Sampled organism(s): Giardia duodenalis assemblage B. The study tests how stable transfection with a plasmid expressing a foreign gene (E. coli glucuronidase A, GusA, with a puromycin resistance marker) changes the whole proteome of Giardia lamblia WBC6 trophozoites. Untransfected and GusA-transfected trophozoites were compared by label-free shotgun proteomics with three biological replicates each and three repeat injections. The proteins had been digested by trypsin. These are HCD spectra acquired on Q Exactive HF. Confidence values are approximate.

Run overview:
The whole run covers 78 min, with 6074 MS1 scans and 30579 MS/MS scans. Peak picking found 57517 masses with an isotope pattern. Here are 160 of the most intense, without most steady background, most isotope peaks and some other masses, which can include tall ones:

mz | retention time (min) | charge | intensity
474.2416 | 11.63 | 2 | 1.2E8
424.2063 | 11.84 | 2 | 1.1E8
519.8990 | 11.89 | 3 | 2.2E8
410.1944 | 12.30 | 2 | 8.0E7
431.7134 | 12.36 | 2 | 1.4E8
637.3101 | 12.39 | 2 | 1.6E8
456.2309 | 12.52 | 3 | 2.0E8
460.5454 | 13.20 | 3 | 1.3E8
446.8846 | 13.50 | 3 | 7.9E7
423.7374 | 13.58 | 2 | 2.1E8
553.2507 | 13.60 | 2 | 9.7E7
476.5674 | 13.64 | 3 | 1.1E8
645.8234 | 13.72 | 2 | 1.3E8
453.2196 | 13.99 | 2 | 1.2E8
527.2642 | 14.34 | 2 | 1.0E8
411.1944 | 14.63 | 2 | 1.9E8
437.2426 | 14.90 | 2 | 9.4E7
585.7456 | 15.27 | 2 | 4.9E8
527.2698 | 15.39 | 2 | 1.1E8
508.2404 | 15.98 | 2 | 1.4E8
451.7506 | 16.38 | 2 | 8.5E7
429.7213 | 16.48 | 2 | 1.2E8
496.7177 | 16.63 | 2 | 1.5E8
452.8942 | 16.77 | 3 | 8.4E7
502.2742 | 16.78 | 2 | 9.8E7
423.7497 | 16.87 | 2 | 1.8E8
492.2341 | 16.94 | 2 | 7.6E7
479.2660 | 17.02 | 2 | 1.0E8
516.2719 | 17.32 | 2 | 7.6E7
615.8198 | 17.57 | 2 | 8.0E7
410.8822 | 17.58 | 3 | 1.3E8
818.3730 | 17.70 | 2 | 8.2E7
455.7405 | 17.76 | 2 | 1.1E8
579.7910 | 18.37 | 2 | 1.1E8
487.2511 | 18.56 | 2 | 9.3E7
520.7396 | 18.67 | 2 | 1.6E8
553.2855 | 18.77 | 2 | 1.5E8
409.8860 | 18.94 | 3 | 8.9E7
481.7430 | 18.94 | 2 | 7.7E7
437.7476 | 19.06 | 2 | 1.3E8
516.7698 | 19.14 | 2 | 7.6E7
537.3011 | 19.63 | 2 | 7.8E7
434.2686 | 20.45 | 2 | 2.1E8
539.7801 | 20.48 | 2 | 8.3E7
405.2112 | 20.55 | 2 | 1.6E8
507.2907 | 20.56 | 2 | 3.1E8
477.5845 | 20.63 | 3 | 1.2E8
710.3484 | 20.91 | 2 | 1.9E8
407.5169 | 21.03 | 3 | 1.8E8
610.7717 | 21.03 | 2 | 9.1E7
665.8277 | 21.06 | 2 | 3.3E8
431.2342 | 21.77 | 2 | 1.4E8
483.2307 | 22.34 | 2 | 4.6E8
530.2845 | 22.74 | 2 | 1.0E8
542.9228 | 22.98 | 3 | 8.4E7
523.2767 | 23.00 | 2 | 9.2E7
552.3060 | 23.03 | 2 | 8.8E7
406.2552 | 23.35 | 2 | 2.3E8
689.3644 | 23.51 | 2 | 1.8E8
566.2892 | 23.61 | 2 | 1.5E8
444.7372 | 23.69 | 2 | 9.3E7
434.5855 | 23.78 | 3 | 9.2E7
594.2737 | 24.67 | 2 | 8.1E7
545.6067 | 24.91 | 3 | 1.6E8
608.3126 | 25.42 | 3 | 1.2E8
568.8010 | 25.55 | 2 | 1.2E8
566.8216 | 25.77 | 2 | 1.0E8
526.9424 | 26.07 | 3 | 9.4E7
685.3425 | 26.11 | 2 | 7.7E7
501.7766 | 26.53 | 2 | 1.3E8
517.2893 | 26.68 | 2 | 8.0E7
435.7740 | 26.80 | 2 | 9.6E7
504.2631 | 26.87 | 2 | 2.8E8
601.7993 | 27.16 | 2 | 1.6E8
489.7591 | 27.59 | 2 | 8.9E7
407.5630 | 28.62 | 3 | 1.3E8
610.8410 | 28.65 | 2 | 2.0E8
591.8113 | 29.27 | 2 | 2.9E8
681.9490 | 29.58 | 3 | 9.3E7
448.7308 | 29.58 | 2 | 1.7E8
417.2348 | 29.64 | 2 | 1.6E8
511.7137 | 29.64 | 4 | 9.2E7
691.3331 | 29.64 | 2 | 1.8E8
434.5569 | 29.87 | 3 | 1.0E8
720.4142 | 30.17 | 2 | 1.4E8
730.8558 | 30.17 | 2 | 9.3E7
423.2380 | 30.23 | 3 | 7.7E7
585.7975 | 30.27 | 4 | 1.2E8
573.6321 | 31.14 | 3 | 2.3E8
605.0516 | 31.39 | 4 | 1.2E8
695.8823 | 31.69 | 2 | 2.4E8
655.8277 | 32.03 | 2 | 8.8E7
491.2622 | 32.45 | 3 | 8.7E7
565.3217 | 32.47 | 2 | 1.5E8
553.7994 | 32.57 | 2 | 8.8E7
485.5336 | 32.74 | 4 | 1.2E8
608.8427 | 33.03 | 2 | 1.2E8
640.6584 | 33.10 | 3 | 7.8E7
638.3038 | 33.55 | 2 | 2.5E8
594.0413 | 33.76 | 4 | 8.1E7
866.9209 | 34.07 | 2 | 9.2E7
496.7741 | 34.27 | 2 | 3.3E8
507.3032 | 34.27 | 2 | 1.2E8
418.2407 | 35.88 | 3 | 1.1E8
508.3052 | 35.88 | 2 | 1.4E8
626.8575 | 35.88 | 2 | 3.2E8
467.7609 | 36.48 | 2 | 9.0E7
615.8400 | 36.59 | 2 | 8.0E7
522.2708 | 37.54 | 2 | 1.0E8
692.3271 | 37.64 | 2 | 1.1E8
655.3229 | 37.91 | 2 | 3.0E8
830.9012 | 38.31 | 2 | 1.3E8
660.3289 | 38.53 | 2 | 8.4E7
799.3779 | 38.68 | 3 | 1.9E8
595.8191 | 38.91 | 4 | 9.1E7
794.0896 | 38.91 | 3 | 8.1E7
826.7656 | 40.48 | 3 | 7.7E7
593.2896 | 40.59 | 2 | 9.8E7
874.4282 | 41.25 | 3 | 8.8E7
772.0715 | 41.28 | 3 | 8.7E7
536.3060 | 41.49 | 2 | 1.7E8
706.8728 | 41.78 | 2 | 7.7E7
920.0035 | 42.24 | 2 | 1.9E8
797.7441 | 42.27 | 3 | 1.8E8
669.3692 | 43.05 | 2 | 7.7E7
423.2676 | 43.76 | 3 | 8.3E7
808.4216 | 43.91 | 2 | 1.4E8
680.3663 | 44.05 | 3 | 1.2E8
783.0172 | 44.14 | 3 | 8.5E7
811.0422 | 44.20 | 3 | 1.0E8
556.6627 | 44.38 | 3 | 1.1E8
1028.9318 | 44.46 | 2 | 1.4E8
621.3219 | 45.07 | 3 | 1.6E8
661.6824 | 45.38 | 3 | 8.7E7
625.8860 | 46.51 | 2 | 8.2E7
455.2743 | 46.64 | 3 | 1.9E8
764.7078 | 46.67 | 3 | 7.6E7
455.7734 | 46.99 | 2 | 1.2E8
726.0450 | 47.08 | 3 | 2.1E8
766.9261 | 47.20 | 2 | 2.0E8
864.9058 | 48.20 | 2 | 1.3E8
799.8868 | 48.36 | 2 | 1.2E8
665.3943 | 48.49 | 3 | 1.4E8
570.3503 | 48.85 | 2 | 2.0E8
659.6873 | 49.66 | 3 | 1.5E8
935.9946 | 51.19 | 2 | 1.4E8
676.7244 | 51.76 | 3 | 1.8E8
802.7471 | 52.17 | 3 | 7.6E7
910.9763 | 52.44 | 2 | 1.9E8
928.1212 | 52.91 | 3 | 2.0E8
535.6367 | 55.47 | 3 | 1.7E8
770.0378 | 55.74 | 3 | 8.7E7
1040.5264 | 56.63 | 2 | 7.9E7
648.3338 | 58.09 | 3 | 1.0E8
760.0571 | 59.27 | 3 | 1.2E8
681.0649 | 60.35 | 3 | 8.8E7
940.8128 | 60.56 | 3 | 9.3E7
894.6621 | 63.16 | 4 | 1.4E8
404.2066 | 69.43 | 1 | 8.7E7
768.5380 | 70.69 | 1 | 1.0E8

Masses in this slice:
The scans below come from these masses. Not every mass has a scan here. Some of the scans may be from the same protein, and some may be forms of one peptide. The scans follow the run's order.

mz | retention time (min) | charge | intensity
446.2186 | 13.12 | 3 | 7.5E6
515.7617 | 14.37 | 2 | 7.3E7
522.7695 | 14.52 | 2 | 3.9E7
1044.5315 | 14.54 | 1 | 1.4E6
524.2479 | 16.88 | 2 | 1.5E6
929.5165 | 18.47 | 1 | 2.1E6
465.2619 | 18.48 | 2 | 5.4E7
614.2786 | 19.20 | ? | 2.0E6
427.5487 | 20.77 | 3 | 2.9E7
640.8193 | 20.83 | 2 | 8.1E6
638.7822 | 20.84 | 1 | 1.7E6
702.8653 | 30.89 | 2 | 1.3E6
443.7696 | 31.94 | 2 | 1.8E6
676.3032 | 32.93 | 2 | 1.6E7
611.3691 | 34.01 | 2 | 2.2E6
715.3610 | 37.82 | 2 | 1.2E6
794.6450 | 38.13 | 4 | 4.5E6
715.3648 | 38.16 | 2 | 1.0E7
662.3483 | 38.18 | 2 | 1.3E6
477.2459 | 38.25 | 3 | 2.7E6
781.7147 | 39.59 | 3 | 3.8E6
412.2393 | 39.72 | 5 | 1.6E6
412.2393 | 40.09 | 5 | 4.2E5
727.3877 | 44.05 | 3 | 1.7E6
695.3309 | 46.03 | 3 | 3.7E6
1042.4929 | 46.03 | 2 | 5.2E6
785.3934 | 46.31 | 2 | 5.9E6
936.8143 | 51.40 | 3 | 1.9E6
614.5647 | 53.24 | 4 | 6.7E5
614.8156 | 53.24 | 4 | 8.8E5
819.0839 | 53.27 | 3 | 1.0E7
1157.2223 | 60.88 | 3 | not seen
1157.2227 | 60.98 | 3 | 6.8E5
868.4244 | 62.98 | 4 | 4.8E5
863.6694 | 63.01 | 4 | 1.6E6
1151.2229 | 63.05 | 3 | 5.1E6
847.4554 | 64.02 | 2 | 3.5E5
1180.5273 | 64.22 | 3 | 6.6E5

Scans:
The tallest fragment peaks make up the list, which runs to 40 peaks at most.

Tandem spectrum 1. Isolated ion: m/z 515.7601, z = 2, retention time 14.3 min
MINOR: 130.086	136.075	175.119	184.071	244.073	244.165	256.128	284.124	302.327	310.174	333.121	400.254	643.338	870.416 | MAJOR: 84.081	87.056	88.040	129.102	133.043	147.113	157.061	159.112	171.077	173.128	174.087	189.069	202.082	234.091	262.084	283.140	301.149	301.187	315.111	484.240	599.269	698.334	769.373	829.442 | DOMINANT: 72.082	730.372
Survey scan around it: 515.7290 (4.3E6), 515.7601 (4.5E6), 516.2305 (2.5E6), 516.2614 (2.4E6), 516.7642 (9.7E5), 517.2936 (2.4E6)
Peak assignments: y1 +K = 147.11; y2 +P = 244.17; y3 +G = 301.19; y4 +V = 400.25; y6 +EN = 643.34; y7 +S = 730.37; y8 +V = 829.44; b2 +NS = 202.08; b3 +V = 301.15; y1-18 = 129.10; y1-17 = 130.09; b2-18 = 184.07; b3-18 = 283.14; b3-17 = 284.12; a1 = 87.06; a2 = 174.09; imm V = 72.08; imm K-17 = 84.08
Ranking:
  NSVSENVGPK - 99%
From: Aldehyde-alcohol dehydrogenase (QR46_0787, A0A132NYN4)
Probable second peptide in the scan: C(+57.02)TAVDSSYK/2 at m/z 515.73, with b2 = 262.08; y2 = 310.17; b3 = 333.12; y4 = 484.24; y5 = 599.27; y6 = 698.33; y7 = 769.37; y8 = 870.42

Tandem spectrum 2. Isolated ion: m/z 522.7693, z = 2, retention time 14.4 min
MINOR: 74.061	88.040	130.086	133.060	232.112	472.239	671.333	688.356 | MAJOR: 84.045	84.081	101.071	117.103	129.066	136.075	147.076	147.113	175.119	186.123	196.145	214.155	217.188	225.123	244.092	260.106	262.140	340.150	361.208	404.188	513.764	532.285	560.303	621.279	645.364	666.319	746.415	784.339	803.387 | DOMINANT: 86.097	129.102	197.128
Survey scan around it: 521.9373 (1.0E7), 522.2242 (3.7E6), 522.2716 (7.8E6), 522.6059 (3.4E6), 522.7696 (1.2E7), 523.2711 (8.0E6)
Peak assignments: y1 +K = 147.11; y2 +D = 262.14; y3 +V = 361.21; y5 +AQ = 560.30; y6 +Q = 688.36; y7 +D = 803.39; y1-18 = 129.10; y1-17 = 130.09; y4-17 = 472.24; y6-17 = 671.33; b2-17 = 225.12; b3-17 = 340.15; b6-18 = 666.32; a1 = 101.07; a2 = 214.16; precursor-18^2 = 513.76; int. DQ = 244.09; imm Q-17 = 84.05; imm K-17 = 84.08; imm L/I = 86.10; imm D = 88.04
Ranking:
  QLDQAQVDK - 99%
From: Aldehyde-alcohol dehydrogenase (QR46_0787, A0A132NYN4)
Probable second peptide in the scan: SSGKEESITIKNDR/3 at m/z 521.94, with y1 = 175.12; y3 = 404.19; y4 = 532.29; y5 = 645.36; y6 = 746.42

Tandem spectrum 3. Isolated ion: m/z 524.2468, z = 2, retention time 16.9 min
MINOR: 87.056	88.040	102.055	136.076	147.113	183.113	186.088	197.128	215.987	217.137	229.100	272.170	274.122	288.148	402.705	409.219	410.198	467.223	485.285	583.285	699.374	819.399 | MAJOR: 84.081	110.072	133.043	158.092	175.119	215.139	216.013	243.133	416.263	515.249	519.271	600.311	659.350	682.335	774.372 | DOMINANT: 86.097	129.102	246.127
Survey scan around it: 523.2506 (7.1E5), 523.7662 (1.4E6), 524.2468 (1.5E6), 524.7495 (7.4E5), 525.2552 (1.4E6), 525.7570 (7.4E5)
Peak assignments: y1 +R = 175.12; y4 +AAV = 416.26; y6 +NE = 659.35; y7 +D = 774.37; b2 +C(+57.02)L = 274.12; y1-17 = 158.09; a1 = 133.04; a2 = 246.13; precursor-18^2 = 515.25; imm L/I = 86.10; imm N = 87.06; imm D = 88.04; imm E = 102.06
Ranking:
  C(+57.02)LDNEAAVR - 99%
From: Uncharacterized protein (QR46_3080, A0A132NSD2)

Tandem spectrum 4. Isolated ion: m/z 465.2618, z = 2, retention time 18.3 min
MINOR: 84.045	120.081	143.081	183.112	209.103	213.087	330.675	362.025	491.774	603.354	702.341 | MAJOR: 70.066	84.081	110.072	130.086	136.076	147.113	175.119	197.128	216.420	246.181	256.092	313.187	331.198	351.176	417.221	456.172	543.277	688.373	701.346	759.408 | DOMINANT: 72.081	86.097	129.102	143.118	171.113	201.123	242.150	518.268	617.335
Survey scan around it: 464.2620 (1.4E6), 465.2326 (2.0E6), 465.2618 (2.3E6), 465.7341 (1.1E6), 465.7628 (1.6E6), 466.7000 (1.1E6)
Peak assignments: y1 +R = 175.12; y4 +GNA = 417.22; y5 +T = 518.27; y6 +V = 617.34; y7 +A = 688.37; y8 +A = 759.41; b2 +GL = 171.11; b3 +A = 242.15; b4 +A = 313.19; a2 = 143.12; int. AA = 143.08; int. VT-18 = 183.11; int. VT = 201.12; imm V = 72.08; imm L/I = 86.10
Ranking:
  GLAAVTGNAR - 99%

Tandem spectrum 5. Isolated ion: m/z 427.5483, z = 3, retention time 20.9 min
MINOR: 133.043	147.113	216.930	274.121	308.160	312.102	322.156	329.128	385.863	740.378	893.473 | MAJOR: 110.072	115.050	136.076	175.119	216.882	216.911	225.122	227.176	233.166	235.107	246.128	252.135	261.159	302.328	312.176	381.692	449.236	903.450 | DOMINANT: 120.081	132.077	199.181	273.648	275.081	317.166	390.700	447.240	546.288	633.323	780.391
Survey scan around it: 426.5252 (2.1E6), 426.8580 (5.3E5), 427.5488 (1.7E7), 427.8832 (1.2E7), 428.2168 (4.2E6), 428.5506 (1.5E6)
Peak assignments: y1 +R = 175.12; y2 +H = 312.18; y3 +H = 449.24; y3^2 = 225.12; y4 +P = 546.29; y4^2 = 273.65; y5 +S = 633.32; y5^2 = 317.17; y6 +F = 780.39; y6^2 = 390.70; y7 +I = 893.47; y7^2 = 447.24; b2 +NC(+57.02) = 275.08; y5-18^2 = 308.16; y6-18^2 = 381.69; int. II-28 = 199.18; int. II = 227.18; int. IF-28 = 233.17; int. FS = 235.11; int. C(+57.02)I-28 = 246.13; int. IF = 261.16; int. C(+57.02)I = 274.12; imm H = 110.07; imm F = 120.08; imm C(cam) = 133.04
Ranking:
  NC(+57.02)IIFSPHHR - 99%
From: Aldehyde-alcohol dehydrogenase (QR46_0787, A0A132NYN4)

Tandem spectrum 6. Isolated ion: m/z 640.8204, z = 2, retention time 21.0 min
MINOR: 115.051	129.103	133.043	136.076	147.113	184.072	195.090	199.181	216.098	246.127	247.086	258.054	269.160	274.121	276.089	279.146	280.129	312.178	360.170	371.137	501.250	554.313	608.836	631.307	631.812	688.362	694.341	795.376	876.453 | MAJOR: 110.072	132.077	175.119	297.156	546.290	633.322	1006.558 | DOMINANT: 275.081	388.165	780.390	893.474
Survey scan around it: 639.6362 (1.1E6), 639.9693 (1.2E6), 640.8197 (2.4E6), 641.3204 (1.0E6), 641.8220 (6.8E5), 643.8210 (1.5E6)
The same neutral mass as scan 5, at another charge and at about the same time. Shared peaks include that scan's b2, y1, y2, y4, y5, y6 and y7.
Peak assignments: y1 +R = 175.12; y2 +H = 312.18; y4 +PH = 546.29; y5 +S = 633.32; y6 +F = 780.39; y7 +I = 893.47; y8 +I = 1006.56; b2 +NC(+57.02) = 275.08; b3 +I = 388.17; b4 +I = 501.25; y7-17 = 876.45; b2-17 = 258.05; b3-17 = 371.14; a2 = 247.09; a3 = 360.17; precursor-18^2 = 631.81; int. C(+57.02)I-28 = 246.13; int. C(+57.02)I = 274.12; imm H = 110.07; imm C(cam) = 133.04
Ranking:
  NC(+57.02)IIFSPHHR - 99%
From: Aldehyde-alcohol dehydrogenase (QR46_0787, A0A132NYN4)

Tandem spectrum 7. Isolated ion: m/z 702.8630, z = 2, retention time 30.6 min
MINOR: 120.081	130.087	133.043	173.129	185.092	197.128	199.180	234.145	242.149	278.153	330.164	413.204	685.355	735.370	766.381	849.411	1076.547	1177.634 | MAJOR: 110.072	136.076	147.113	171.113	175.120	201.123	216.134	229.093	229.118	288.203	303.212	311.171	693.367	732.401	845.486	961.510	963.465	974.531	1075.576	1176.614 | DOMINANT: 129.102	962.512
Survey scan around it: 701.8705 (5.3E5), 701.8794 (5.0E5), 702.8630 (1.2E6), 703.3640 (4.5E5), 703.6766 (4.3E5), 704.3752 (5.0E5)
Peak assignments: y1 +K = 147.11; y2 +M = 278.15; y7 = 735.37; y8 +N = 849.41; y10 +IN = 1076.55; b2 +LG = 171.11; b3 +A = 242.15; y1-18 = 129.10; y1-17 = 130.09; b4-18 = 311.17
Ranking:
  LGASINNGTADIMK - 99%
From: Kinase/ AGC PKA/ Serine/threonine protein kinase (QR46_3915, A0A132NQ07)

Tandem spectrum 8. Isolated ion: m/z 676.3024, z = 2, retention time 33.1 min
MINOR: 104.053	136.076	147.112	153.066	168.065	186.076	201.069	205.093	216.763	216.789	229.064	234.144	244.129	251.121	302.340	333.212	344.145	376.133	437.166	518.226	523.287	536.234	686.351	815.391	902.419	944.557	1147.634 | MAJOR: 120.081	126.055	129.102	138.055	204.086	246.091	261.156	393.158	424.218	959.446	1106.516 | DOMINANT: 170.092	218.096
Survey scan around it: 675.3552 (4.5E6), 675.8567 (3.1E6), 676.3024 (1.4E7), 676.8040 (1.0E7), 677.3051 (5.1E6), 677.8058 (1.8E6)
Peak assignments: y1 +K = 147.11; y2 +N = 261.16; y3 +Y = 424.22; y4 +V = 523.29; y5 +Y = 686.35; y6 +E = 815.39; y7 +S = 902.42; y8 +G = 959.45; y9 +F = 1106.52; b2 +NM = 246.09; b3 +F = 393.16; y1-18 = 129.10; y2-17 = 244.13; b2-17 = 229.06; b3-17 = 376.13; a2 = 218.10; int. GSEY = 437.17; imm M = 104.05; imm F = 120.08; imm Y = 136.08
Ranking:
  NMFGSEYVYNK - 99%
From: Aldehyde-alcohol dehydrogenase (QR46_0787, A0A132NYN4)

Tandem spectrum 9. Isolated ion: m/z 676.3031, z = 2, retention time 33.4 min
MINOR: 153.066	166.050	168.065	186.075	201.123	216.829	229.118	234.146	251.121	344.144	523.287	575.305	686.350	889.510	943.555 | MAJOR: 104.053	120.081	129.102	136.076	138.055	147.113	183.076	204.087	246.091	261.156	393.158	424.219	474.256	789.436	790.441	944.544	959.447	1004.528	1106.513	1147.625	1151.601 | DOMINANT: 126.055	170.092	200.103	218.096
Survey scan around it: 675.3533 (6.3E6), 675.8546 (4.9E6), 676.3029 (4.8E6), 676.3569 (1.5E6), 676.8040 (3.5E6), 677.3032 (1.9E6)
Same precursor as scan 8 and at about the same time. Recurring here: scan 8's b3, y1, y2, y3, y4, y5, y8 and y9.
Peak assignments: y1 +K = 147.11; y2 +N = 261.16; y3 +Y = 424.22; y4 +V = 523.29; y5 +Y = 686.35; y8 +GSE = 959.45; y9 +F = 1106.51; b2 +NM = 246.09; b3 +F = 393.16; y1-18 = 129.10; a2 = 218.10; imm M = 104.05; imm F = 120.08; imm Y = 136.08
Ranking:
  NMFGSEYVYNK - 99%
From: Aldehyde-alcohol dehydrogenase (QR46_0787, A0A132NYN4)

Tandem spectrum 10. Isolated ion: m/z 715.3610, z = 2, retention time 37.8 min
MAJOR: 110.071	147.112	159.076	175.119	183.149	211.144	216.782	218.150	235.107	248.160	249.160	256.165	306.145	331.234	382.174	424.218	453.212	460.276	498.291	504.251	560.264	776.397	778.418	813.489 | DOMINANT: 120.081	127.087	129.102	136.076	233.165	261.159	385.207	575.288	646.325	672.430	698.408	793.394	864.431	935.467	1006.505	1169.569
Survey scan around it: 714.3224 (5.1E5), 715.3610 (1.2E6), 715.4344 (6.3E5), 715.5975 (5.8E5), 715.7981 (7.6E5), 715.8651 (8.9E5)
Peak assignments: y1 +R = 175.12; y4 +SNQ = 504.25; y5 +A = 575.29; y6 +A = 646.33; y7 +F = 793.39; y8 +A = 864.43; y9 +A = 935.47; y10 +A = 1006.51; y11 +Y = 1169.57; b2 +IF = 261.16; b3 +Y = 424.22; a2 = 233.17; int. AS = 159.08; int. YA = 235.11; int. YAA = 306.15; int. FYA = 382.17; int. FYAA = 453.21; imm F = 120.08; imm Y = 136.08
Ranking:
  IFYAAAFAASNQR - 90%
From: Aldehyde-alcohol dehydrogenase (QR46_0787, A0A132NYN4)

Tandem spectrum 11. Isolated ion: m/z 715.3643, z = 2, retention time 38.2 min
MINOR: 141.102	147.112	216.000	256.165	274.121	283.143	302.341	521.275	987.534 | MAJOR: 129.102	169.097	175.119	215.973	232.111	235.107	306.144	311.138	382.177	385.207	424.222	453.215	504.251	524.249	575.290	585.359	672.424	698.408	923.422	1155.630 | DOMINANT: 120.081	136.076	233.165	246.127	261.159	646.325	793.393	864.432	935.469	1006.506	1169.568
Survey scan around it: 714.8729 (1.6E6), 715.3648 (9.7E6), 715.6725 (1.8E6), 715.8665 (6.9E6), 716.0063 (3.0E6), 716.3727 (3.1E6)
The same precursor as scan 10 and at about the same time. The peaks in common include scan 10's y4, y5, y6, y7, y8, y9, y10 and y11.
Peak assignments: y1 +R = 175.12; y4 +SNQ = 504.25; y5 +A = 575.29; y6 +A = 646.33; y7 +F = 793.39; y8 +A = 864.43; y9 +A = 935.47; y10 +A = 1006.51; y11 +Y = 1169.57; b2 +IF = 261.16; b3 +Y = 424.22; a2 = 233.17; int. YA = 235.11; int. FY-28 = 283.14; int. YAA = 306.14; int. FY = 311.14; int. FYA = 382.18; int. FYAA = 453.22; imm F = 120.08; imm Y = 136.08
Ranking:
  IFYAAAFAASNQR - 99%
From: Aldehyde-alcohol dehydrogenase (QR46_0787, A0A132NYN4)

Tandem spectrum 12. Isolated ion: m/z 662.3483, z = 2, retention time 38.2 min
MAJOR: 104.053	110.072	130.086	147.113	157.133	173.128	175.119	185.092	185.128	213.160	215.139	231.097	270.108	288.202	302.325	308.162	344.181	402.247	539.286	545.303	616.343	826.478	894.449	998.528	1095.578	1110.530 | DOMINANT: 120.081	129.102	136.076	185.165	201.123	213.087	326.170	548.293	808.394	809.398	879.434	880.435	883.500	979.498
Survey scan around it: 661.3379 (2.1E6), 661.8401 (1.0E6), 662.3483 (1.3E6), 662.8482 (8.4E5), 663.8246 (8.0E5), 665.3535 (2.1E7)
Peak assignments: y1 +R = 175.12; y2 +I = 288.20; y4 +QE = 545.30; y5 +A = 616.34; y7 +PL = 826.48; y8 +G = 883.50; y9 +D = 998.53; y10 +P = 1095.58; y10^2 = 548.29; b3 +DLP = 326.17; y10-18^2 = 539.29; b3-18 = 308.16; a2 = 201.12; int. PDG = 270.11
Ranking:
  DLPDGPLAQEIR - 99%
Probable second peptide in the scan: ETIVAGFSDLNR/2 at m/z 661.34, with b2 = 231.10; b3 = 344.18; y3 = 402.25; y7 = 808.39; y8 = 879.43

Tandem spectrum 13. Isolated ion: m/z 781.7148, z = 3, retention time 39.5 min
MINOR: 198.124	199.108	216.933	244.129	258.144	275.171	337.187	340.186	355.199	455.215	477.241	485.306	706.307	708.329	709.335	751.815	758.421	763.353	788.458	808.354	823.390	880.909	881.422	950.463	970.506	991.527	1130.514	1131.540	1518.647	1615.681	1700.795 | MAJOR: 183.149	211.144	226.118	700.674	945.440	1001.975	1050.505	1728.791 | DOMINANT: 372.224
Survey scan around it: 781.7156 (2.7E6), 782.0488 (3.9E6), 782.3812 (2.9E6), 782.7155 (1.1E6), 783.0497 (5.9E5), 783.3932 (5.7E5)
Peak assignments: y2 +QK = 275.17; y3 +P = 372.22; y4 +I = 485.31; y6 +C(+57.02)I = 758.42; y8 +PD = 970.51; y13^2 = 823.39; y14^2 +D = 880.91; y15^2 +E = 945.44; y16^2 +L = 1001.98; y17^2 +P = 1050.51; y17^3 = 700.67; b3 +SGV = 244.13; y2-17 = 258.14; y3-17 = 355.20; y8-17^2 = 477.24; b3-18 = 226.12; int. PL-28 = 183.15; int. PL = 211.14; int. PLE = 340.19; int. PLED = 455.22
Ranking:
  SGVPLEDNFREEPDC(+57.02)IIPQK - 99%

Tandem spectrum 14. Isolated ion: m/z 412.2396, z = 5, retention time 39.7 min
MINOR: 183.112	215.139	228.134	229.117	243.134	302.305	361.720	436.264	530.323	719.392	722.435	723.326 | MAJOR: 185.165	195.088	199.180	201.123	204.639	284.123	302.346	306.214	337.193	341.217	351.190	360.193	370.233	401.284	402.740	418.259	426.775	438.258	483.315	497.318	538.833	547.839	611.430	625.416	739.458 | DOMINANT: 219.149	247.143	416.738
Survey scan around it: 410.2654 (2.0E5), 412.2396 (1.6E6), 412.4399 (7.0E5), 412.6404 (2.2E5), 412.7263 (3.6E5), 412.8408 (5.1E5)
Peak assignments: y3 +PPK = 341.22; y4 +R = 497.32; y5 +K = 625.42; y6 +N = 739.46; y6^2 = 370.23; y7^2 +L = 426.78; y8^2 +L = 483.32; y9^2 +E = 547.84; b2 +HG = 195.09; b4 +KL = 436.26; b7 +PAD = 719.39; b7^2 = 360.19; b8^2 +L = 416.74; y6-17 = 722.44; y6-17^2 = 361.72; y9-18^2 = 538.83; b4-18 = 418.26; b7-18^2 = 351.19; int. DL-28 = 201.12; int. EL-28 = 215.14; int. LN = 228.13; int. DL = 229.12; int. EL = 243.13; int. PAD = 284.12
Ranking:
  HGKLPADLMELLNKRPPK - 99%

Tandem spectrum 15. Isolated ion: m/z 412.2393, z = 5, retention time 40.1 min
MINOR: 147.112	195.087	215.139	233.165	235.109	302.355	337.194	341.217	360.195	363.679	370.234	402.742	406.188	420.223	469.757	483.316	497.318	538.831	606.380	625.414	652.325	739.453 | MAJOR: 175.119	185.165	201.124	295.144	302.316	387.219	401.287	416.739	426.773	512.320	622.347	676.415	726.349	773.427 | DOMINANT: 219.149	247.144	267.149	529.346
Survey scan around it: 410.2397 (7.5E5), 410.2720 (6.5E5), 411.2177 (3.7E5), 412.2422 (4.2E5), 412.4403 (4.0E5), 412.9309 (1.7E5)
The same precursor as scan 14 and at about the same time. Recurring here: that scan's b8^2, y3, y4, y5, y6, y6^2, y7^2 and y8^2.
Peak assignments: y1 +K = 147.11; y3 +PP = 341.22; y4 +R = 497.32; y5 +K = 625.41; y6 +N = 739.45; y6^2 = 370.23; y7^2 +L = 426.77; y8^2 +L = 483.32; b2 +HG = 195.09; b7^2 = 360.20; b8^2 +L = 416.74; y9-18^2 = 538.83
Ranking:
  HGKLPADLMELLNKRPPK - 99%

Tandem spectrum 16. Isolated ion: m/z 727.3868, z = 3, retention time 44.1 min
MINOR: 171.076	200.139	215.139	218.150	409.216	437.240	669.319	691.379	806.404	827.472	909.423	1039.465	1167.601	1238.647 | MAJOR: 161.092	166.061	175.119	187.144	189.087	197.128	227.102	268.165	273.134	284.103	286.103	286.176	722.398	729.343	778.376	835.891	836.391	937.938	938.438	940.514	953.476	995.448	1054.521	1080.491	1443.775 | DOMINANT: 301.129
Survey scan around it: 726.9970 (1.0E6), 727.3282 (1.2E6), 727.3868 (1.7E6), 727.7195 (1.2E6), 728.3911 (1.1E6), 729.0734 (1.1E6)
Peak assignments: y2 +AK = 218.15; y13^2 = 722.40; y15^2 +PL = 827.47; y17^2 +PE = 940.51; b2 +YH = 301.13; y2-18 = 200.14; a2 = 273.13; int. PEPL = 437.24
Ranking:
  YHPEPLPKEDLMQALSIAK - 60%

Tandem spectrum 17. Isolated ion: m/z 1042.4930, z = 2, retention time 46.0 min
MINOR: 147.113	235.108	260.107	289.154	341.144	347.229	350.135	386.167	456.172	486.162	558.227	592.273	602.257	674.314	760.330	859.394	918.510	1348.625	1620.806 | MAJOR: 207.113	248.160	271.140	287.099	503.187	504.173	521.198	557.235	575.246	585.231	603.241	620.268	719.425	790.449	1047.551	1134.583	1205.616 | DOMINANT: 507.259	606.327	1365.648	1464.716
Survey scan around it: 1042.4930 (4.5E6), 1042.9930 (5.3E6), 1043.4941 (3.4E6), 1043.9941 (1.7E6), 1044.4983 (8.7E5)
Peak assignments: y1 +K = 147.11; y2 +T = 248.16; y3 +V = 347.23; y4 +C(+57.02) = 507.26; y5 +V = 606.33; y7 +AI = 790.45; y8 +Q = 918.51; y9 +E = 1047.55; y10 +S = 1134.58; y11 +A = 1205.62; y12 +C(+57.02) = 1365.65; y13 +V = 1464.72; y15 +GV = 1620.81; b2 +SF = 235.11; b3 +D = 350.14; b5 +NG = 521.20; b6 +V = 620.27; y12-17 = 1348.63; b5-18 = 503.19; b5-17 = 504.17; b6-18 = 602.26; b6-17 = 603.24; a2 = 207.11; a6 = 592.27; int. VC(+57.02) = 260.11; int. NGV = 271.14; int. DNG = 287.10; int. DNGV = 386.17
Ranking:
  SFDNGVVC(+57.02)ASEQAIVC(+57.02)VTK - 99%
From: Aldehyde-alcohol dehydrogenase (QR46_0787, A0A132NYN4)

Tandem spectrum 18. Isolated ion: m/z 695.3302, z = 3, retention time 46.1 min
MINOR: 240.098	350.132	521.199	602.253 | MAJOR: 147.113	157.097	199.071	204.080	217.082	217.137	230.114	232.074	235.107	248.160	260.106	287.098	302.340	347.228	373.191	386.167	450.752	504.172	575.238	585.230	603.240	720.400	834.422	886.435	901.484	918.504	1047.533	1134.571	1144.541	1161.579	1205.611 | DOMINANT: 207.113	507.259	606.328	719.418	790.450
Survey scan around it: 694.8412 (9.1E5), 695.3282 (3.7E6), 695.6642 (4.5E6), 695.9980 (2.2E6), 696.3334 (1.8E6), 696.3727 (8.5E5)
Same neutral mass as scan 17, in a different charge state and at about the same time. Shared peaks include that scan's y2, y3, y4, y5, y7, y8, y10 and y11.
Peak assignments: y1 +K = 147.11; y2 +T = 248.16; y3 +V = 347.23; y4 +C(+57.02) = 507.26; y5 +V = 606.33; y6 +I = 719.42; y7 +A = 790.45; y8 +Q = 918.50; y10 +SE = 1134.57; y11 +A = 1205.61; b2 +SF = 235.11; b3 +D = 350.13; b5 +NG = 521.20; y8-17 = 901.48; y8-18^2 = 450.75; b5-17 = 504.17; b6-18 = 602.25; b6-17 = 603.24; a2 = 207.11; int. GV = 157.10; int. SE-18 = 199.07; int. C(+57.02)A-28 = 204.08; int. SE = 217.08; int. C(+57.02)A = 232.07; int. VC(+57.02) = 260.11; int. DNG = 287.10; int. IVC(+57.02) = 373.19; int. DNGV = 386.17
Ranking:
  SFDNGVVC(+57.02)ASEQAIVC(+57.02)VTK - 99%
From: Aldehyde-alcohol dehydrogenase (QR46_0787, A0A132NYN4)

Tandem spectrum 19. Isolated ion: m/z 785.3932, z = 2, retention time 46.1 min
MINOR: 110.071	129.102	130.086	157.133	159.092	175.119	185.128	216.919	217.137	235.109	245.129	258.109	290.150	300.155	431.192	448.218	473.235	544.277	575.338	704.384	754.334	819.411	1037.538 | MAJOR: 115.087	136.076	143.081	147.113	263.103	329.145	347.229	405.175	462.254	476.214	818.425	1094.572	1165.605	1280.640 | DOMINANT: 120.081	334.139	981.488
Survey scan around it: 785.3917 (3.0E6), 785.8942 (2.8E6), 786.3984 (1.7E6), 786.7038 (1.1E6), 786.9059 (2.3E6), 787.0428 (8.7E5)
Peak assignments: y1 +K = 147.11; y3 +TV = 347.23; y4 +D = 462.25; y5 +I = 575.34; y6 +E = 704.38; y7 +N = 818.43; y8 +Y = 981.49; y9 +L = 1094.57; y10 +A = 1165.61; y11 +D = 1280.64; b2 +AA = 143.08; b3 +F = 290.15; b4 +D = 405.18; b5 +A = 476.21; y1-18 = 129.10; y1-17 = 130.09; a2 = 115.09; a5 = 448.22; int. AL-28 = 157.13; int. AL = 185.13; int. FD-28 = 235.11; int. FD = 263.10; int. DAL = 300.16; int. AFD = 334.14; imm F = 120.08; imm Y = 136.08
Ranking:
  AAFDALYNEIDTVK - 99%

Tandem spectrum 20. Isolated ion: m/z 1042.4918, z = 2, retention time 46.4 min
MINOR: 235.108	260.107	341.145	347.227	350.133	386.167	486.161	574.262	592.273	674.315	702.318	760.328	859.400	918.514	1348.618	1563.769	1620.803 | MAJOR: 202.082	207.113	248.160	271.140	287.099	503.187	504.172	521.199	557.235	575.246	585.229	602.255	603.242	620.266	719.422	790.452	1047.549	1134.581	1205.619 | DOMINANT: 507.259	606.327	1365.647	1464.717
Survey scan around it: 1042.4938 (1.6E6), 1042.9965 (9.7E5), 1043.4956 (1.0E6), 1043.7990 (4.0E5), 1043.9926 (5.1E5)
The same neutral mass as scan 18, at another charge and at about the same time. Shared peaks include scan 18's y2, y3, y4, y5, y7, y8, y10 and y11.
Peak assignments: y2 +TK = 248.16; y3 +V = 347.23; y4 +C(+57.02) = 507.26; y5 +V = 606.33; y7 +AI = 790.45; y8 +Q = 918.51; y9 +E = 1047.55; y10 +S = 1134.58; y11 +A = 1205.62; y12 +C(+57.02) = 1365.65; y13 +V = 1464.72; y14 +V = 1563.77; y15 +G = 1620.80; b2 +SF = 235.11; b3 +D = 350.13; b5 +NG = 521.20; b6 +V = 620.27; y12-17 = 1348.62; y12-18^2 = 674.32; b5-18 = 503.19; b5-17 = 504.17; b6-18 = 602.26; b6-17 = 603.24; a2 = 207.11; a6 = 592.27; int. VC(+57.02) = 260.11; int. NGV = 271.14; int. DNG = 287.10; int. DNGV = 386.17
Ranking:
  SFDNGVVC(+57.02)ASEQAIVC(+57.02)VTK - 99%
From: Aldehyde-alcohol dehydrogenase (QR46_0787, A0A132NYN4)

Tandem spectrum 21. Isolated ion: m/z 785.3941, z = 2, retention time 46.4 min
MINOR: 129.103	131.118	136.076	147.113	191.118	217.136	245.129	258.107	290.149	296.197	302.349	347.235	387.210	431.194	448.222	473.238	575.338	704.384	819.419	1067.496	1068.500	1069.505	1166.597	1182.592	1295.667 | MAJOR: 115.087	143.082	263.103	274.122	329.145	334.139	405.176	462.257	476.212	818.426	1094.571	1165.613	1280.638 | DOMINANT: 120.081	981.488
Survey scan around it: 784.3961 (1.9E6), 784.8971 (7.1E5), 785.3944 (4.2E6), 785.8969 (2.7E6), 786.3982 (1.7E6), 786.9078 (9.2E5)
The same precursor as scan 19 and at about the same time. The peaks in common include that scan's y4, y5, y6, y7, y8, y9, y10 and y11.
Peak assignments: y1 +K = 147.11; y4 +DTV = 462.26; y5 +I = 575.34; y6 +E = 704.38; y7 +N = 818.43; y8 +Y = 981.49; y9 +L = 1094.57; y10 +A = 1165.61; y11 +D = 1280.64; b2 +AA = 143.08; b3 +F = 290.15; b4 +D = 405.18; b5 +A = 476.21; y1-18 = 129.10; a2 = 115.09; a5 = 448.22; int. FD = 263.10; int. AFD = 334.14; imm F = 120.08; imm Y = 136.08
Ranking:
  AAFDALYNEIDTVK - 99%

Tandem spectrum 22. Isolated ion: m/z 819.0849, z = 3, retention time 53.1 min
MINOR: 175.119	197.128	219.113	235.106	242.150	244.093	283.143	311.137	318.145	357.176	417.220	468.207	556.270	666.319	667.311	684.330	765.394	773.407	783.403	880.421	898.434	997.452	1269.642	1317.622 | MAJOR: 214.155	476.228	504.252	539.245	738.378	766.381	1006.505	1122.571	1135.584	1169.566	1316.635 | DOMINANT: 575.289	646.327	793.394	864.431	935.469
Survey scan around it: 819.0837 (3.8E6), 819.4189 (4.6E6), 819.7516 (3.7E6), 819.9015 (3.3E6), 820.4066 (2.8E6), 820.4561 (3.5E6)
Against scan 11, this peptide measures about 1025.52 Da heavier. Recurring here: that scan's y4, y5, y6, y7, y8, y9, y10 and y11.
Peak assignments: y1 +R = 175.12; y3 +NQ = 417.22; y4 +S = 504.25; y5 +A = 575.29; y6 +A = 646.33; y7 +F = 793.39; y8 +A = 864.43; y9 +A = 935.47; y10 +A = 1006.51; y11 +Y = 1169.57; y12 +F = 1316.64; b2 +QL = 242.15; b3 +D = 357.18; b5 +QA = 556.27; b6 +Q = 684.33; b7 +V = 783.40; b4-17 = 468.21; b5-17 = 539.25; b6-18 = 666.32; b7-18 = 765.39; b8-18 = 880.42; b10-17 = 1122.57; b11-17 = 1269.64; a2 = 214.16; int. AF = 219.11; int. YA = 235.11; int. DQ = 244.09; int. FY-28 = 283.14; int. FY = 311.14
Ranking:
  QLDQAQVDKIFYAAAFAASNQR - 99%
From: Aldehyde-alcohol dehydrogenase (QR46_0787, A0A132NYN4)

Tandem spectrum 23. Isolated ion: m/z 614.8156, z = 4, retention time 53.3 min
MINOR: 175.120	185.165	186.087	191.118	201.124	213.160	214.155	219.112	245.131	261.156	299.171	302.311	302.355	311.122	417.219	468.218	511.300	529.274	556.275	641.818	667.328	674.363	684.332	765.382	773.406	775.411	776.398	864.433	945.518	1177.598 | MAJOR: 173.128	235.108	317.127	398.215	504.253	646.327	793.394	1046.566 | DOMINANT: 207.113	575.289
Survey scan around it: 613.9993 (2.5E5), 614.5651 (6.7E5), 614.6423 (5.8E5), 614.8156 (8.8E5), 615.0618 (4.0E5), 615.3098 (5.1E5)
Peak assignments: y1 +R = 175.12; y3 +NQ = 417.22; y4 +S = 504.25; y5 +A = 575.29; y6 +A = 646.33; y7 +F = 793.39; y8 +A = 864.43; y21^3 = 776.40; b5 = 556.28; b6 +Q = 684.33; a2 = 214.16; int. AQV = 299.17
Ranking:
  QLDQAQVDKIFYAAAFAASNQR at M+1 - 90%
From: Aldehyde-alcohol dehydrogenase (QR46_0787, A0A132NYN4)

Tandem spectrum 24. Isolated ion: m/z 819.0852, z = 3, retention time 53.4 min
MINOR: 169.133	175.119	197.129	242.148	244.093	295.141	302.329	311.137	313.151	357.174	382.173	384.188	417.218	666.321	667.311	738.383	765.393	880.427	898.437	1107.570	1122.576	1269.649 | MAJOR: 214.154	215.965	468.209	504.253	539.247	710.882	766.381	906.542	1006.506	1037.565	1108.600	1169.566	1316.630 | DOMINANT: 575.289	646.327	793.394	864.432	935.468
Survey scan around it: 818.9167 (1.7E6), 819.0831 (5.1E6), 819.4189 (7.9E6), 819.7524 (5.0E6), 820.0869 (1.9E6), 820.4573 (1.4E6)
The same precursor as scan 22 and at about the same time. Shared peaks include scan 22's y5, y6, y7, y8, y9, y10, y11 and y12.
Peak assignments: y1 +R = 175.12; y3 +NQ = 417.22; y4 +S = 504.25; y5 +A = 575.29; y6 +A = 646.33; y7 +F = 793.39; y8 +A = 864.43; y9 +A = 935.47; y10 +A = 1006.51; y11 +Y = 1169.57; y12 +F = 1316.63; b2 +QL = 242.15; b3 +D = 357.17; b8 = 898.44; b4-17 = 468.21; b5-17 = 539.25; b6-18 = 666.32; b6-17 = 667.31; b7-18 = 765.39; b7-17 = 766.38; b10-17 = 1122.58; b11-17 = 1269.65; a2 = 214.15; int. DQ = 244.09; int. FY = 311.14; int. FYA = 382.17
Ranking:
  QLDQAQVDKIFYAAAFAASNQR - 99%
From: Aldehyde-alcohol dehydrogenase (QR46_0787, A0A132NYN4)

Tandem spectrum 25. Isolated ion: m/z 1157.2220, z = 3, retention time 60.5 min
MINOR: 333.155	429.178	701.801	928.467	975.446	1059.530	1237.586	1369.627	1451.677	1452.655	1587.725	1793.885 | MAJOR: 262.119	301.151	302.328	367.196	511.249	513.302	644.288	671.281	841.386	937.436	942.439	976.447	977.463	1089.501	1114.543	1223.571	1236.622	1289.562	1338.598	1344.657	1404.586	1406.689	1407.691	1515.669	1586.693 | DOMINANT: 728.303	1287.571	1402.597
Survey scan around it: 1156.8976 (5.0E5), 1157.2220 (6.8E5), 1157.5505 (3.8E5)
Peak assignments: y3 +YGK = 367.20; y5 +GS = 511.25; y6 +C(+57.02) = 671.28; y7 +G = 728.30; y8 +I = 841.39; y9 +T = 942.44; y12 +PTM(+15.99) = 1287.57; y12^2 = 644.29; y13 +D = 1402.60; y13^2 = 701.80; y14 +L = 1515.67; b5 = 513.30; y12-64 = 1223.57; y13-64 = 1338.60; y14-64 = 1451.68; b9-17 = 928.47; int. NF = 262.12; int. VNS = 301.15; int. NFA = 333.16
Ranking:
  IVVNSPSTFGGIGDLYNFALDPTM(+15.99)TIGC(+57.02)GSYGK at M+2 - 45%
  IVVNSPSTFGGIGDLYNFAIDPTM(+15.99)TIGC(+57.02)GSYGK at M+2 - 45%
Leucine and isoleucine cannot be told apart here.
From: Aldehyde-alcohol dehydrogenase (QR46_0787, A0A132NYN4)

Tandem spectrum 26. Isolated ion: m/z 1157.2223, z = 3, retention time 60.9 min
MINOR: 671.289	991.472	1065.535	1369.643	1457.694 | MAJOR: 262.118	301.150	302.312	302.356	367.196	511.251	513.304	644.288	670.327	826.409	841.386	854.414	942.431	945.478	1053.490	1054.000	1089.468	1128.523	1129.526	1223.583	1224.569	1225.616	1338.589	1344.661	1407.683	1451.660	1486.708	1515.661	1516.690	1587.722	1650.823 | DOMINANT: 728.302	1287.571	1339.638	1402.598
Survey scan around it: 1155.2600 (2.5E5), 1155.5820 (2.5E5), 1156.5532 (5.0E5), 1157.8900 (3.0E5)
Peak assignments: y3 +YGK = 367.20; y5 +GS = 511.25; y6 +C(+57.02) = 671.29; y7 +G = 728.30; y8 +I = 841.39; y9 +T = 942.43; y10 +M(+15.99) = 1089.47; y12 +PT = 1287.57; y12^2 = 644.29; y13 +D = 1402.60; y14 +L = 1515.66; b5 = 513.30; b14 = 1344.66; y13-64 = 1338.59; y19-18^2 = 1053.49; y23-18^2 = 1224.57; int. NF = 262.12; int. VNS = 301.15; y19-18^2+i = 1054.00
Ranking:
  IVVNSPSTFGGIGDLYNFALDPTM(+15.99)TIGC(+57.02)GSYGK at M+2 - 45%
  IVVNSPSTFGGIGDLYNFAIDPTM(+15.99)TIGC(+57.02)GSYGK at M+2 - 45%
Leucine and isoleucine cannot be told apart here.
From: Aldehyde-alcohol dehydrogenase (QR46_0787, A0A132NYN4)

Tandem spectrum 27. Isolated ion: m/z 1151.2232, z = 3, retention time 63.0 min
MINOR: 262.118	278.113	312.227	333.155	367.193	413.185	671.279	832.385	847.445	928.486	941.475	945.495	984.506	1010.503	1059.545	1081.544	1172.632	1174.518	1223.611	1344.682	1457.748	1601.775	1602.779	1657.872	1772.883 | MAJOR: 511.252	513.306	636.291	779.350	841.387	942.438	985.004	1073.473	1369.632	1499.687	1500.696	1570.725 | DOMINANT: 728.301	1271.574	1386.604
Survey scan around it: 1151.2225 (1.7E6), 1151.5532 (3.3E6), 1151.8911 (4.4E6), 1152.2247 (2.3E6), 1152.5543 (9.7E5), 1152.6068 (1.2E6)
Peak assignments: y3 +YGK = 367.19; y5 +GS = 511.25; y6 +C(+57.02) = 671.28; y7 +G = 728.30; y8 +I = 841.39; y9 +T = 942.44; y10 +M = 1073.47; y11 +T = 1174.52; y12 +P = 1271.57; y12^2 = 636.29; y13 +D = 1386.60; y14 +L = 1499.69; y15 +A = 1570.73; b3 +IVV = 312.23; b5 +NS = 513.31; b9 = 945.50; b11 +GG = 1059.55; b12 +I = 1172.63; b14 +GD = 1344.68; b15 +L = 1457.75; y26-17^2 = 1369.63; b9-17 = 928.49; b10-18 = 984.51; int. NF = 262.12; int. YN = 278.11; int. NFA = 333.16; y14+i = 1500.70
Ranking:
  IVVNSPSTFGGIGDLYNFALDPTMTIGC(+57.02)GSYGK - 50%
  IVVNSPSTFGGIGDLYNFAIDPTMTIGC(+57.02)GSYGK - 50%
Leucine and isoleucine cannot be told apart here.
From: Aldehyde-alcohol dehydrogenase (QR46_0787, A0A132NYN4)
Probable second peptide in the scan: YGIPVGLTNYAAAYATGLLC(+57.02)GR/2 at m/z 1151.09, with y8 = 847.45; y9 = 1010.50; y10 = 1081.54; y12 = 1223.61; y15 = 1601.78

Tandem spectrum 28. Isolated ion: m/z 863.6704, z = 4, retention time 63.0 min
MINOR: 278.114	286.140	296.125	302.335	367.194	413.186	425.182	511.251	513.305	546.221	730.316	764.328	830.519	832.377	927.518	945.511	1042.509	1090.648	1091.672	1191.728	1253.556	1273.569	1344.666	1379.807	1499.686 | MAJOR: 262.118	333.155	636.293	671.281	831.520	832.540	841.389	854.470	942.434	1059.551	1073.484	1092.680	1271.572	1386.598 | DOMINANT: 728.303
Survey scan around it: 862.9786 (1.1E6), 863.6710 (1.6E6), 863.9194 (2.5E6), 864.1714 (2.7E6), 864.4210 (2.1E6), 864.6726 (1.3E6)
Peak assignments: y3 +YGK = 367.19; y5 +GS = 511.25; y6 +C(+57.02) = 671.28; y7 +G = 728.30; y8 +I = 841.39; y9 +T = 942.43; y10 +M = 1073.48; y12 +PT = 1271.57; y12^2 = 636.29; y13 +D = 1386.60; y14 +L = 1499.69; b5 = 513.31; b9 = 945.51; b11 +GG = 1059.55; b14 +IGD = 1344.67; y12-18 = 1253.56; b11-17 = 1042.51; int. NF = 262.12; int. YN = 278.11; int. PST = 286.14; int. NFA = 333.16; int. YNF = 425.18
Ranking:
  IVVNSPSTFGGIGDLYNFALDPTMTIGC(+57.02)GSYGK - 45%
  IVVNSPSTFGGIGDLYNFAIDPTMTIGC(+57.02)GSYGK - 45%
Leucine and isoleucine cannot be told apart here.
From: Aldehyde-alcohol dehydrogenase (QR46_0787, A0A132NYN4)

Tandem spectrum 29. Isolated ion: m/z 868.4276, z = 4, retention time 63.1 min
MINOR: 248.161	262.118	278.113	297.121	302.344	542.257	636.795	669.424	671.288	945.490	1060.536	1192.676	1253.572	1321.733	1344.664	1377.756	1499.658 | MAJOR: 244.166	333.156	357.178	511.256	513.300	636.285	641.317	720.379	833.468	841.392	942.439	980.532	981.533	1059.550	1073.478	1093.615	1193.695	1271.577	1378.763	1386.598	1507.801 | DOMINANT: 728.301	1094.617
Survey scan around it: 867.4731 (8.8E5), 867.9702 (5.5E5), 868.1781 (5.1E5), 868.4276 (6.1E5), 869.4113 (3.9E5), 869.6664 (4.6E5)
Peak assignments: y5 = 511.26; y6 +C(+57.02) = 671.29; y7 +G = 728.30; y8 +I = 841.39; y9 +T = 942.44; y10 +M = 1073.48; y12 +PT = 1271.58; y12^2 = 636.29; y13 +D = 1386.60; y14 +L = 1499.66; b5 = 513.30; y12-18 = 1253.57; int. FGG = 262.12; int. NFA = 333.16
Ranking:
  IVVNSP(+15.99)STFGGIGDLYNFALDPTMTIGC(+57.02)GSYGK at M+3 - 85%
From: Aldehyde-alcohol dehydrogenase (QR46_0787, A0A132NYN4)

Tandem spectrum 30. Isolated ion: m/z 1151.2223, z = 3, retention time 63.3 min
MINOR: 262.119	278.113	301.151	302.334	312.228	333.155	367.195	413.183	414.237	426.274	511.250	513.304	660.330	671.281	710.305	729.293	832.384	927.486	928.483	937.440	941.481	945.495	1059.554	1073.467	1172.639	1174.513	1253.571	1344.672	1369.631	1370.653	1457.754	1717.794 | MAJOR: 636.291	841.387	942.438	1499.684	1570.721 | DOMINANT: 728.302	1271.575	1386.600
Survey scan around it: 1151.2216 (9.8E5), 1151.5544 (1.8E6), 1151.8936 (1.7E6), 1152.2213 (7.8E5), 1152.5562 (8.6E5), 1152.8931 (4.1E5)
Peak assignments: y3 +YGK = 367.20; y5 +GS = 511.25; y6 +C(+57.02) = 671.28; y7 +G = 728.30; y8 +I = 841.39; y9 +T = 942.44; y10 +M = 1073.47; y11 +T = 1174.51; y12 +P = 1271.58; y12^2 = 636.29; y13 +D = 1386.60; y14 +L = 1499.68; y15 +A = 1570.72; y16 +F = 1717.79; b3 +IVV = 312.23; b4 +N = 426.27; b5 +S = 513.30; b9 = 945.50; b11 +GG = 1059.55; b12 +I = 1172.64; b14 +GD = 1344.67; b15 +L = 1457.75; y7-18 = 710.31; y12-18 = 1253.57; y26-17^2 = 1369.63; b9-18 = 927.49; b9-17 = 928.48; int. NF = 262.12; int. YN = 278.11; int. VNS = 301.15; int. NFA = 333.16
Ranking:
  IVVNSPSTFGGIGDLYNFALDPTMTIGC(+57.02)GSYGK - 50%
  IVVNSPSTFGGIGDLYNFAIDPTMTIGC(+57.02)GSYGK - 50%
Leucine and isoleucine cannot be told apart here.
From: Aldehyde-alcohol dehydrogenase (QR46_0787, A0A132NYN4)

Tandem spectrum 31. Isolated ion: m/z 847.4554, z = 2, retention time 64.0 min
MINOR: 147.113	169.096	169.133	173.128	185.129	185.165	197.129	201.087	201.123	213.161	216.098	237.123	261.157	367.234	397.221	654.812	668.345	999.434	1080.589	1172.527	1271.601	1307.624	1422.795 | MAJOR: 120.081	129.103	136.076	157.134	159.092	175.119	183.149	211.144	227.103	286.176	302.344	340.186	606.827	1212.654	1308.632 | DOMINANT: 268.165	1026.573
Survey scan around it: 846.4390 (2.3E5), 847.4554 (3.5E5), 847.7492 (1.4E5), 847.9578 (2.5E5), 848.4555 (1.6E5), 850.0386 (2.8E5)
Peak assignments: y1 +R = 175.12; y9 = 1026.57; y10 +W = 1212.65; y10^2 = 606.83; y12 +PI = 1422.80; b2 +EA = 201.09; b6 = 668.35; int. PIW = 397.22; imm W = 159.09
Ranking:
  EAAPIWPALAEAWLR - 90%

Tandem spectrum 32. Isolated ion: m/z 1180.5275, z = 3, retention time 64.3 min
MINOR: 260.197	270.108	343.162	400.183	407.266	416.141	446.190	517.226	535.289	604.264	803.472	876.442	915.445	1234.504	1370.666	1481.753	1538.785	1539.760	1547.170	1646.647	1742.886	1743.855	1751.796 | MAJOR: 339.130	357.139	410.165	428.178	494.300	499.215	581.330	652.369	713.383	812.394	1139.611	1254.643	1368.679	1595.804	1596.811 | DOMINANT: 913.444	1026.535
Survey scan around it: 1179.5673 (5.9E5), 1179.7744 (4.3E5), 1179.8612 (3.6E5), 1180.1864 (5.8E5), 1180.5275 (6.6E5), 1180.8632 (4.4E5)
Peak assignments: y2 +IK = 260.20; y3 +F = 407.27; y4 +S = 494.30; y5 +S = 581.33; y6 +A = 652.37; y7 +C(+57.02) = 812.39; y8 +T = 913.44; y9 +I = 1026.54; y10 +L = 1139.61; y11 +D = 1254.64; y12 +N = 1368.68; y13 +L = 1481.75; y14 +G = 1538.79; y15 +G = 1595.80; y16 +F = 1742.89; b5 = 446.19; b6 +A = 517.23; b3-18 = 270.11; b4-18 = 357.14; b5-18 = 428.18; b6-18 = 499.22; b17-18 = 1646.65; int. LND = 343.16; int. GLND = 400.18; int. ADND = 416.14; y15+i = 1596.81
Ranking:
  ETGSAADNDAESKSEGDMFGGLNDLITC(+57.02)ASSFIK at M+2 - 95%

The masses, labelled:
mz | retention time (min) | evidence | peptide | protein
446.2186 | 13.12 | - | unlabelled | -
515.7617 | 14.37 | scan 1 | NSVSENVGPK | Aldehyde-alcohol dehydrogenase (A0A132NYN4)
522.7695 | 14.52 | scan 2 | QLDQAQVDK | Aldehyde-alcohol dehydrogenase (A0A132NYN4)
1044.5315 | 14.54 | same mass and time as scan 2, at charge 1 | QLDQAQVDK | Aldehyde-alcohol dehydrogenase (A0A132NYN4)
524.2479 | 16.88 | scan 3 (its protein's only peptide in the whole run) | C(+57.02)LDNEAAVR | Uncharacterized protein (A0A132NSD2) (rests on one peptide)
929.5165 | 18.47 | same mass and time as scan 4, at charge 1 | GLAAVTGNAR | -
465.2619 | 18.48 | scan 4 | GLAAVTGNAR | -
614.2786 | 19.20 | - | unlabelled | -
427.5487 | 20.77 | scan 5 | NC(+57.02)IIFSPHHR | Aldehyde-alcohol dehydrogenase (A0A132NYN4)
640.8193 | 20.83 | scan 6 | NC(+57.02)IIFSPHHR | Aldehyde-alcohol dehydrogenase (A0A132NYN4)
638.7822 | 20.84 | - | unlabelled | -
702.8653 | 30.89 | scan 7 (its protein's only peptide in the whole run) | LGASINNGTADIMK | Kinase/ AGC PKA/ Serine/threonine protein kinase (A0A132NQ07) (rests on one peptide)
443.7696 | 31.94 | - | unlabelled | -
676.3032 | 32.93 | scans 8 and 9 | NMFGSEYVYNK | Aldehyde-alcohol dehydrogenase (A0A132NYN4)
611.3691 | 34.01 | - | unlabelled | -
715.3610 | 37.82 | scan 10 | IFYAAAFAASNQR | Aldehyde-alcohol dehydrogenase (A0A132NYN4)
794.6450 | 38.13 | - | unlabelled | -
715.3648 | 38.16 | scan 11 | IFYAAAFAASNQR | Aldehyde-alcohol dehydrogenase (A0A132NYN4)
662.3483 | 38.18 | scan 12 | DLPDGPLAQEIR | -
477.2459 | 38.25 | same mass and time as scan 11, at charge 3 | IFYAAAFAASNQR | Aldehyde-alcohol dehydrogenase (A0A132NYN4)
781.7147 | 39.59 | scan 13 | SGVPLEDNFREEPDC(+57.02)IIPQK | -
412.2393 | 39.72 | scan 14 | HGKLPADLMELLNKRPPK | -
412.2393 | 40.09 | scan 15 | HGKLPADLMELLNKRPPK | -
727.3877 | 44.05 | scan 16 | YHPEPLPKEDLMQALSIAK (uncertain) | -
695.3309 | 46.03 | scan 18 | SFDNGVVC(+57.02)ASEQAIVC(+57.02)VTK | Aldehyde-alcohol dehydrogenase (A0A132NYN4)
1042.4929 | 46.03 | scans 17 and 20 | SFDNGVVC(+57.02)ASEQAIVC(+57.02)VTK | Aldehyde-alcohol dehydrogenase (A0A132NYN4)
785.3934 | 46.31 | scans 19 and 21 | AAFDALYNEIDTVK | -
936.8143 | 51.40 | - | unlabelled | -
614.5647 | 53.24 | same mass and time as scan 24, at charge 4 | QLDQAQVDKIFYAAAFAASNQR | Aldehyde-alcohol dehydrogenase (A0A132NYN4)
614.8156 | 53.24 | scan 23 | QLDQAQVDKIFYAAAFAASNQR at M+1 | Aldehyde-alcohol dehydrogenase (A0A132NYN4)
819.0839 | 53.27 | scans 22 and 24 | QLDQAQVDKIFYAAAFAASNQR | Aldehyde-alcohol dehydrogenase (A0A132NYN4)
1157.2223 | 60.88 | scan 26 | IVVNSPSTFGGIGDLYNFALDPTM(+15.99)TIGC(+57.02)GSYGK at M+2 (I or L uncertain) | Aldehyde-alcohol dehydrogenase (A0A132NYN4)
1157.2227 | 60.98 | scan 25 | IVVNSPSTFGGIGDLYNFALDPTM(+15.99)TIGC(+57.02)GSYGK at M+2 (I or L uncertain) | Aldehyde-alcohol dehydrogenase (A0A132NYN4)
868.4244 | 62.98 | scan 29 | IVVNSP(+15.99)STFGGIGDLYNFALDPTMTIGC(+57.02)GSYGK at M+3 | Aldehyde-alcohol dehydrogenase (A0A132NYN4)
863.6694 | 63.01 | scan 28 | IVVNSPSTFGGIGDLYNFALDPTMTIGC(+57.02)GSYGK (I or L uncertain) | Aldehyde-alcohol dehydrogenase (A0A132NYN4)
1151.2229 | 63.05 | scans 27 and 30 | IVVNSPSTFGGIGDLYNFALDPTMTIGC(+57.02)GSYGK (I or L uncertain) | Aldehyde-alcohol dehydrogenase (A0A132NYN4)
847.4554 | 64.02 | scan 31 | EAAPIWPALAEAWLR | -
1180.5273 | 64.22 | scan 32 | ETGSAADNDAESKSEGDMFGGLNDLITC(+57.02)ASSFIK at M+2 | -

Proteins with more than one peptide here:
- Scans 1, 2, 5, 6, 8, 9, 10, 11, 17, 18, 20, 22, 23, 24, 25, 26, 27, 28, 29 and 30: 8 peptides of Aldehyde-alcohol dehydrogenase (QR46_0787, A0A132NYN4). These scans cover residues 35-56, 79-89, 142-151, 249-267 and 412-454 of its 888 residues.